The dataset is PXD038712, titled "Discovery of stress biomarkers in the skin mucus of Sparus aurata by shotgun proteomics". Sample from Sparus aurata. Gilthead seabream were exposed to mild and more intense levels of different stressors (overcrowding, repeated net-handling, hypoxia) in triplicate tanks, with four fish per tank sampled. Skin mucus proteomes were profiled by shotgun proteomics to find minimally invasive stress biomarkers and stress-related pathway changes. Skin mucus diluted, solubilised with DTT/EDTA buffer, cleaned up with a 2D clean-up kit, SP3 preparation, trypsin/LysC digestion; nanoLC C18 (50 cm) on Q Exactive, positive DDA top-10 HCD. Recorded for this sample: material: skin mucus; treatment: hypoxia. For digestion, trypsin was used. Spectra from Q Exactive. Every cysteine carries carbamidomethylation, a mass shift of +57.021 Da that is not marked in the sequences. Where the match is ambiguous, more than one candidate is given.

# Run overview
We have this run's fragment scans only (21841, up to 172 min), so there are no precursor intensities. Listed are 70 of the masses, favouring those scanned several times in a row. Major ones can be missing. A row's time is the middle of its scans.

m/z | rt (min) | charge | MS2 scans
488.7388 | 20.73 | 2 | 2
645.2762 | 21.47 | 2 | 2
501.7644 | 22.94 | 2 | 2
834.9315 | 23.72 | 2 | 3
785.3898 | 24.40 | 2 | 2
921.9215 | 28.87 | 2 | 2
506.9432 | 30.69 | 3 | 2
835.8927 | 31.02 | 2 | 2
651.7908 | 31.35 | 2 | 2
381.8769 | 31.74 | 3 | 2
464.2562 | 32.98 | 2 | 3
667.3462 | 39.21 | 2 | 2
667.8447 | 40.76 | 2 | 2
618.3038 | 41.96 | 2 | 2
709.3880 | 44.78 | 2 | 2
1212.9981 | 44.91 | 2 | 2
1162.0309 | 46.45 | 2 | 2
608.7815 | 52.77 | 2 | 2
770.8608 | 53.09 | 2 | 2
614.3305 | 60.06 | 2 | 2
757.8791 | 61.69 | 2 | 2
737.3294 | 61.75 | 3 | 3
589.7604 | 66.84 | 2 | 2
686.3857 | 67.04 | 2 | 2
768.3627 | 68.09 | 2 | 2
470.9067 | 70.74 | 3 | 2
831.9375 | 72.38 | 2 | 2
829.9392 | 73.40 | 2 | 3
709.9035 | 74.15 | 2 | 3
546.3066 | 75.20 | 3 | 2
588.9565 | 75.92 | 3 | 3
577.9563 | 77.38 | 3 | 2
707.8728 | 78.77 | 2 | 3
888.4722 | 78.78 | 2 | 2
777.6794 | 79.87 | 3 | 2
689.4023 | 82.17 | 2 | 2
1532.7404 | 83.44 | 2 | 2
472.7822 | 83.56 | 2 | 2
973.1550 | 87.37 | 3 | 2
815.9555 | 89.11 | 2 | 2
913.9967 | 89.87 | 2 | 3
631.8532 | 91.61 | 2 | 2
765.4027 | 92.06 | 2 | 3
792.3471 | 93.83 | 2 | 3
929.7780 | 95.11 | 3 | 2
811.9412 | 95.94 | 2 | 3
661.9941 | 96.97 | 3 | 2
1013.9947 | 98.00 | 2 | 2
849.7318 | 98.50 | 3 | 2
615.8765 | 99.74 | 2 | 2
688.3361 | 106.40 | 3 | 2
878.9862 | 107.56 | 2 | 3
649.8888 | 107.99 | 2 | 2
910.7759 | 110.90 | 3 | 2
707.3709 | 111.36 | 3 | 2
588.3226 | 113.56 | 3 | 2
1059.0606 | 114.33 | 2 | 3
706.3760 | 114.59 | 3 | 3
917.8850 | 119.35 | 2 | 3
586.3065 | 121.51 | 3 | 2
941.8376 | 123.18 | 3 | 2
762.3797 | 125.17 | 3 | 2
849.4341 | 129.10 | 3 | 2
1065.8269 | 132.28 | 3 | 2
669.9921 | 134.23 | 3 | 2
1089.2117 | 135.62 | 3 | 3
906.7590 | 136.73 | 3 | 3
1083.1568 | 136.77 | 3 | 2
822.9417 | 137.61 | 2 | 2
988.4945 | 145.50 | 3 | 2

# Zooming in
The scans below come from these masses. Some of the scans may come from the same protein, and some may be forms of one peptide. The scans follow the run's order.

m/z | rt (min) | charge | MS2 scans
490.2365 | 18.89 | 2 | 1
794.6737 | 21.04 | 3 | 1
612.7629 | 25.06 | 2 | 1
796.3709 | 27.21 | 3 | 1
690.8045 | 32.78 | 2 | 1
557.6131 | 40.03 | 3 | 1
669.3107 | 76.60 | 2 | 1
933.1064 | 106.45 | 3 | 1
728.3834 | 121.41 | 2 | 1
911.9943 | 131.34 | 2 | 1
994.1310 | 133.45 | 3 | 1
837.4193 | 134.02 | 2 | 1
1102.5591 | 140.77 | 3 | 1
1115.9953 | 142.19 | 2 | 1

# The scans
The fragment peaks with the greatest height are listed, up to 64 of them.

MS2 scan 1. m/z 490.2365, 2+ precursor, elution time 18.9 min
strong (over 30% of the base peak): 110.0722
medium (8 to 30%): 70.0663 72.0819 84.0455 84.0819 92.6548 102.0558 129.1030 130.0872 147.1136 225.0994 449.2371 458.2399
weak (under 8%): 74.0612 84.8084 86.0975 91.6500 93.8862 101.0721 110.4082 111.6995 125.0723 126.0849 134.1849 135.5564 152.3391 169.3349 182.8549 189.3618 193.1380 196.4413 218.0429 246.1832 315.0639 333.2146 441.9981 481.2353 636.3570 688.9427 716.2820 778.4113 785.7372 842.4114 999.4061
First choice: HSFQM(+15.99)SVK, probability 99%
Assigned peaks:
- 72.0819: immonium V
- 84.0455: immonium Q-NH3
- 84.0819: immonium K-NH3
- 101.0721: immonium Q
- 110.0722: immonium H
- 129.1030: y(1)-H2O
- 130.0872: y(1)-NH3
- 147.1136: y(1)
- 225.0994: b(2)
- 246.1832: y(2)
- 333.2146: y(3)
- 458.2399: precursor-CH4SO^2
- 481.2353: precursor-H2O^2
- 716.2820: b(6)-H2O
- 778.4113: y(7)-CH4SO
- 842.4114: y(7)

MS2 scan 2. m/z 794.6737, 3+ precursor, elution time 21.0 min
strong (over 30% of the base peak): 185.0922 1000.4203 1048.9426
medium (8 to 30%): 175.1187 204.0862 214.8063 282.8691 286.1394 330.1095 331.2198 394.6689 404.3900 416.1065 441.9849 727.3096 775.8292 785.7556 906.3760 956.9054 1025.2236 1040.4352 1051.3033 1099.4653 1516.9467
First choice: SPTPSTSSSPCVSESGSGEDDRR, probability 90%
Assigned peaks:
- 175.1187: y(1)
- 185.0922: b(2)
- 286.1394: b(3)
- 331.2198: y(2)
- 775.8292: y(14)^2
- 906.3760: y(17)^2
- 956.9054: y(18)^2
- 1000.4203: y(19)^2
- 1040.4352: y(20)-NH3^2
- 1048.9426: y(20)^2
- 1099.4653: y(21)^2

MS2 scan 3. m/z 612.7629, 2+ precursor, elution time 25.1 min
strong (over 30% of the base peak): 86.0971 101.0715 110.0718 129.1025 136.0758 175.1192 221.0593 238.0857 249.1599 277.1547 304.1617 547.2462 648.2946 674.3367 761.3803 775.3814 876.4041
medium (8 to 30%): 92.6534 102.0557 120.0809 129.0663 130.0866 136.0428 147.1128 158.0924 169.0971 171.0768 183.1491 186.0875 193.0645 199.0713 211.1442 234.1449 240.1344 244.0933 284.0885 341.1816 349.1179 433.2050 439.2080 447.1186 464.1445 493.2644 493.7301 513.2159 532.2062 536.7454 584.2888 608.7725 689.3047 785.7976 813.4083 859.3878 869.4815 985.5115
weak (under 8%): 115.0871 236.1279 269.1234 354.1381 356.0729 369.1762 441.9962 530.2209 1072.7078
First choice: M(+31.99)GQDLTNEER, probability 85%; alternatively none of these, probability 15%
Assigned peaks:
- 86.0971: immonium L/I
- 101.0715: immonium Q
- 102.0557: immonium E
- 136.0428: a(1)
- 158.0924: y(1)-NH3
- 175.1192: y(1)
- 186.0875: int(GQ)
- 193.0645: a(2)
- 221.0593: b(2)
- 244.0933: int(QD)
- 304.1617: y(2)
- 349.1179: b(3)
- 433.2050: y(3)
- 447.1186: b(4)-NH3
- 464.1445: b(4)
- 493.7301: y(8)-H2O^2
- 530.2209: y(4)-NH3
- 547.2462: y(4)
- 648.2946: y(5)
- 761.3803: y(6)
- 859.3878: y(7)-NH3
- 876.4041: y(7)

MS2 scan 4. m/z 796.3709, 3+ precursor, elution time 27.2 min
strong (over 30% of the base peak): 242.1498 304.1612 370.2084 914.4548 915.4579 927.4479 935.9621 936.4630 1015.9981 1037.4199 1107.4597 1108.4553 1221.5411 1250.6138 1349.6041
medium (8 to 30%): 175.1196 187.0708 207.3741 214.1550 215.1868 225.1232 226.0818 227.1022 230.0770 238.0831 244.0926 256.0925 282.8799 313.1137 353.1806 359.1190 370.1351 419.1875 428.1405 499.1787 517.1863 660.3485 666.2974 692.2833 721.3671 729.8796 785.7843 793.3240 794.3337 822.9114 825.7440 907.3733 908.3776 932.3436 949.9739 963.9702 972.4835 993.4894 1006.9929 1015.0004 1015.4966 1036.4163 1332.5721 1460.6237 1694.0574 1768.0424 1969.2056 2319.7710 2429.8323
First choice: DGGESAPEGEQQTQ(+0.98)RRPAYPGR, probability 30%; alternatively DGGESAPEGEQ(+0.98)QTQRRPAYPGR, probability 30%; alternatively DGGESAPEGEQQ(+0.98)TQRRPAYPGR, probability 25%
The site of the modification is ambiguous.
Assigned peaks for the leading candidate:
- 175.1196: y(1)
- 230.0770: b(3)
- 359.1190: b(4)
- 428.1405: b(5)-H2O
- 499.1787: b(6)-H2O
- 517.1863: b(6)
- 660.3485: y(6)
- 721.3671: y(12)-NH3^2
- 729.8796: y(12)^2
- 822.9114: y(14)^2
- 927.4479: y(16)-NH3^2
- 935.9621: y(16)^2
- 936.4630: y(16)^2 13C
- 1015.0004: y(18)^2
- 1015.4966: y(18)^2 13C
- 1015.9981: y(18)^2 13C2

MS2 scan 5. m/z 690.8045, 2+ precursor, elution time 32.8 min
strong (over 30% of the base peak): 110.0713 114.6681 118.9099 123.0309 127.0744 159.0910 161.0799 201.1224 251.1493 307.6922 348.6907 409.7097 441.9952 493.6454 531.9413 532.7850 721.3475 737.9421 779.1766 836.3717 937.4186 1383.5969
First choice: QEWTDSGSVSER, probability 90%
Assigned peaks:
- 159.0910: immonium W
- 721.3475: y(7)
- 836.3717: y(8)
- 937.4186: y(9)

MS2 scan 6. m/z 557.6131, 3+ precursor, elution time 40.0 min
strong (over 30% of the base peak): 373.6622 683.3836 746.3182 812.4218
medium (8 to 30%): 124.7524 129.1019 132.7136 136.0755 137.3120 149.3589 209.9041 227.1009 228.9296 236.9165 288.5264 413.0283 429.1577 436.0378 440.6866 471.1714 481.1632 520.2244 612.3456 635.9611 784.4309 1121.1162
First choice: LRVENAELPEDEEK, probability 90%
Assigned peaks:
- 129.1019: y(1)-H2O
- 227.1009: int(PE)
- 373.6622: y(6)^2
- 471.1714: int(PEDE)
- 520.2244: y(4)
- 612.3456: b(5)
- 683.3836: b(6)
- 746.3182: y(6)
- 784.4309: a(7)
- 812.4218: b(7)

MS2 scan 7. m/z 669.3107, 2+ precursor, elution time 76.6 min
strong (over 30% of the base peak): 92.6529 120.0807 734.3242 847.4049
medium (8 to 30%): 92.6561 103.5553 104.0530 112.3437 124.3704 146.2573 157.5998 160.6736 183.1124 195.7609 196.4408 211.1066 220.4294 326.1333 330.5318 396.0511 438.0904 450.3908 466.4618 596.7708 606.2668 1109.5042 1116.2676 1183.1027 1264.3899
First choice: EVDFIGAAEACR, probability 90%
Assigned peaks:
- 120.0807: immonium F
- 211.1066: b(2)-H2O
- 326.1333: b(3)-H2O
- 606.2668: y(5)
- 734.3242: y(7)
- 847.4049: y(8)
- 1109.5042: y(10)

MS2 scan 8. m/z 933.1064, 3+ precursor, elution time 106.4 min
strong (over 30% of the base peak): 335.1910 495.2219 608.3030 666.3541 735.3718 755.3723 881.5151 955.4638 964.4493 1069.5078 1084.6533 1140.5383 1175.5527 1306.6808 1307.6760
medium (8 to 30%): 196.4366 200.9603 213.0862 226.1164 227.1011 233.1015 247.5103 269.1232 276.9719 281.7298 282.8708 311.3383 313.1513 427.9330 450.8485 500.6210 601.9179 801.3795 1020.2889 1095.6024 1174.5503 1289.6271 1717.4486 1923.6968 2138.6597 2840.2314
First choice: HTGSGILSMANAGPNTNGSQFFICTSK, probability 90%
Assigned peaks:
- 226.1164: int(AGP)
- 269.1232: int(GPN)
- 313.1513: int(PNT)
- 335.1910: y(3)
- 495.2219: y(4)
- 608.3030: y(5)
- 666.3541: b(7)
- 735.3718: b(8)-H2O
- 755.3723: y(6)
- 955.4638: b(10)
- 1069.5078: b(11)
- 1140.5383: b(12)
- 1174.5503: y(10)

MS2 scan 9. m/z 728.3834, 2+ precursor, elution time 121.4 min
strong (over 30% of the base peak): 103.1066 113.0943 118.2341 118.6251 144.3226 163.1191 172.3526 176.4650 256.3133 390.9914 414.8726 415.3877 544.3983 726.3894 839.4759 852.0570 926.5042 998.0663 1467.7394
First choice: SSQNLSIFLGSFR, probability 90%
Assigned peaks:
- 726.3894: y(6)
- 839.4759: y(7)
- 926.5042: y(8)

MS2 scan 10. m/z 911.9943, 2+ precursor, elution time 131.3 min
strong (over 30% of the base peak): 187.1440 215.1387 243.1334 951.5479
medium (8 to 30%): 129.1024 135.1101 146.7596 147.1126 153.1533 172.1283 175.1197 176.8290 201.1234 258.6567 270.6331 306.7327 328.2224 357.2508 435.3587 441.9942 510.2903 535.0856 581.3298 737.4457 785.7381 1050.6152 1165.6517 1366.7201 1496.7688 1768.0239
First choice: TILESNDVSGLLAYSLK, probability 99%
Assigned peaks:
- 129.1024: y(1)-H2O
- 147.1126: y(1)
- 187.1440: a(2)
- 201.1234: int(SL)
- 215.1387: b(2)
- 243.1334: int(LE)
- 328.2224: b(3)
- 510.2903: y(4)
- 581.3298: y(5)
- 951.5479: y(9)
- 1050.6152: y(10)
- 1165.6517: y(11)
- 1366.7201: y(13)

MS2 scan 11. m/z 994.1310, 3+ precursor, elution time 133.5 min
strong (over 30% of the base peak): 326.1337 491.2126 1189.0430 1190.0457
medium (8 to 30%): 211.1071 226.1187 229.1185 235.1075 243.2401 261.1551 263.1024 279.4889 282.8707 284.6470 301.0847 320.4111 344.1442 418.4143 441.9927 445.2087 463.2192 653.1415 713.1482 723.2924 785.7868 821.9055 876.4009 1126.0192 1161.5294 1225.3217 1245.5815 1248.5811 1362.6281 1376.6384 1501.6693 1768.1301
First choice: EVDFIGAAEACRGEINSWVEQQTENK, probability 90%
Assigned peaks:
- 211.1071: b(2)-H2O
- 229.1185: b(2)
- 261.1551: y(2)
- 326.1337: b(3)-H2O
- 344.1442: b(3)
- 463.2192: a(4)
- 491.2126: b(4)
- 876.4009: y(7)
- 1189.0430: y(21)^2
- 1245.5815: b(22)^2
- 1248.5811: y(10)
- 1362.6281: y(11)
- 1376.6384: b(13)

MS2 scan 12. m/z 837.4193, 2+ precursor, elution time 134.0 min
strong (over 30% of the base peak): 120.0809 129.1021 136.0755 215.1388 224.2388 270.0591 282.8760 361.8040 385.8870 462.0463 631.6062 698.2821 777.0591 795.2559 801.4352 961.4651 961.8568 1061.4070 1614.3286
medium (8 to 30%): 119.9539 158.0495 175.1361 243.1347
First choice: ELEDLLCPLEESVK, probability 60%; alternatively none of these, probability 40%
Assigned peaks:
- 129.1021: y(1)-H2O
- 215.1388: a(2)
- 243.1347: b(2)
- 801.4352: y(7)
- 961.4651: y(8)

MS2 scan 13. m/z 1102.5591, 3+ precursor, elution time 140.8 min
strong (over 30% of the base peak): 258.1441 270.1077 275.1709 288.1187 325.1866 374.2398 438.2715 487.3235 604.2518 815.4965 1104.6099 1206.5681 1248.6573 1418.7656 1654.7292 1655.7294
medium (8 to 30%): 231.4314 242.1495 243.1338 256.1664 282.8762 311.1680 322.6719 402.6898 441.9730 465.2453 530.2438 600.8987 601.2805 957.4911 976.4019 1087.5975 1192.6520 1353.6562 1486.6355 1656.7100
First choice: DATLEASCGALQNLTANRGLGSSAMSQILVQK as its M+1 isotope, probability 85%; alternatively none of these, probability 15%
Assigned peaks:
- 242.1495: int(LQ)
- 243.1338: int(LE)
- 258.1441: y(2)-NH3
- 270.1077: b(3)-H2O
- 275.1709: y(2)
- 288.1187: b(3)
- 374.2398: y(3)
- 487.3235: y(4)
- 530.2438: b(5)
- 601.2805: b(6)
- 815.4965: y(7)
- 976.4019: b(10)
- 1104.6099: y(10)
- 1248.6573: y(12)
- 1418.7656: y(14)

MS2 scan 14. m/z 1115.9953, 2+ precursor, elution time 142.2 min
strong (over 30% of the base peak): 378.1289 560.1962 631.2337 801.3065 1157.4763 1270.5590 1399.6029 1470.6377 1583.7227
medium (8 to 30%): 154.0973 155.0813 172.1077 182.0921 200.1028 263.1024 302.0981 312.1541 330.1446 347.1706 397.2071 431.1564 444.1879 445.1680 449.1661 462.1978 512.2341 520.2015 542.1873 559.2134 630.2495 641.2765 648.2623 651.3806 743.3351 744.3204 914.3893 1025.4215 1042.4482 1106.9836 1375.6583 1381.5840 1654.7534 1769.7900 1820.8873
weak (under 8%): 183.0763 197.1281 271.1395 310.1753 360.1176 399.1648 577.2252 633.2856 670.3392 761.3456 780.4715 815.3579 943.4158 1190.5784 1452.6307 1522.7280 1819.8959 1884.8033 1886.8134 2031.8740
First choice: QAFDDAIAELDQLCEDSYK, probability 99%
Assigned peaks:
- 172.1077: a(2)
- 182.0921: b(2)-H2O
- 183.0763: b(2)-NH3
- 200.1028: b(2)
- 263.1024: int(FD)
- 302.0981: int(DDA)
- 310.1753: y(2)
- 330.1446: b(3)-NH3
- 347.1706: b(3)
- 378.1289: int(FDD)
- 397.2071: y(3)
- 444.1879: b(4)-H2O
- 445.1680: b(4)-NH3
- 449.1661: int(AFDD)
- 462.1978: b(4)
- 512.2341: y(4)
- 559.2134: b(5)-H2O
- 560.1962: b(5)-NH3
- 577.2252: b(5)
- 630.2495: b(6)-H2O
- 631.2337: b(6)-NH3
- 641.2765: y(5)
- 648.2623: b(6)
- 743.3351: b(7)-H2O
- 744.3204: b(7)-NH3
- 761.3456: b(7)
- 801.3065: y(6)
- 815.3579: b(8)-NH3
- 914.3893: y(7)
- 943.4158: b(9)-H2O
- 1025.4215: y(8)-NH3
- 1042.4482: y(8)
- 1106.9836: precursor-H2O^2
- 1157.4763: y(9)
- 1270.5590: y(10)
- 1381.5840: y(11)-H2O
- 1399.6029: y(11)
- 1452.6307: y(12)-H2O
- 1470.6377: y(12)
- 1583.7227: y(13)
- 1654.7534: y(14)
- 1769.7900: y(15)
- 1884.8033: y(16)
- 2031.8740: y(17)
Likely interfering peptide: VPVDPSLFGQFYGGDSYIIR, charge 2, m/z 1115.56; its peaks: b(2) 197.1281, y(5) 651.3806, y(10) 1190.5784, y(12) 1375.6583, y(13) 1522.7280, y(16) 1819.8959

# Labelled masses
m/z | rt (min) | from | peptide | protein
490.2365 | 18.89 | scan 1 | HSFQM(+15.99)SVK | ERAP1
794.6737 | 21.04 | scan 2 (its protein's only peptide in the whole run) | SPTPSTSSSPCVSESGSGEDDRR | ssh2b (rests on one peptide)
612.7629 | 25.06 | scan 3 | M(+31.99)GQDLTNEER | ywhaq
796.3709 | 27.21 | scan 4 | DGGESAPEGEQQTQ(+0.98)RRPAYPGR (site uncertain) | YBX1
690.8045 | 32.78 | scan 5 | QEWTDSGSVSER | ERAP1
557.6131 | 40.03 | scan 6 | LRVENAELPEDEEK | PSMD1
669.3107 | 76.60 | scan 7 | EVDFIGAAEACR | SERPINB1
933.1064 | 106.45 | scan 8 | HTGSGILSMANAGPNTNGSQFFICTSK | PPIF
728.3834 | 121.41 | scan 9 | SSQNLSIFLGSFR | DIAPH1
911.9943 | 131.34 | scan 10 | TILESNDVSGLLAYSLK | PSMD1
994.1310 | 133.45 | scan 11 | EVDFIGAAEACRGEINSWVEQQTENK | SERPINB1
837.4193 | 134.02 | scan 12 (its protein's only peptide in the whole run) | ELEDLLCPLEESVK (uncertain) | NUP62, if the peptide is right (rests on one peptide)
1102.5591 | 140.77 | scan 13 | DATLEASCGALQNLTANRGLGSSAMSQILVQK as its M+1 isotope | PKP1
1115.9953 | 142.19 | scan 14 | QAFDDAIAELDQLCEDSYK | ywhaq

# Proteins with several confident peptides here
- Scans 1 and 5: 2 peptides of Aminopeptidase (ERAP1, A0A671WWM2). These scans cover residues 708-719 and 785-792 of its 940 residues.
- Scans 3 and 14: 2 peptides of 14-3-3 domain-containing protein (ywhaq, A0A671YNB7). These scans cover residues 33-42 and 212-230 of its 267 residues.
- Scans 6 and 10: 2 peptides of 26S proteasome non-ATPase regulatory subunit 1 (PSMD1, A0A671Z486). These scans cover residues 111-124 and 167-183 of its 961 residues.
- Scans 7 and 11: 2 peptides of Leukocyte elastase inhibitor (SERPINB1, A0A671VW89). These scans cover residues 175-200 of its 437 residues.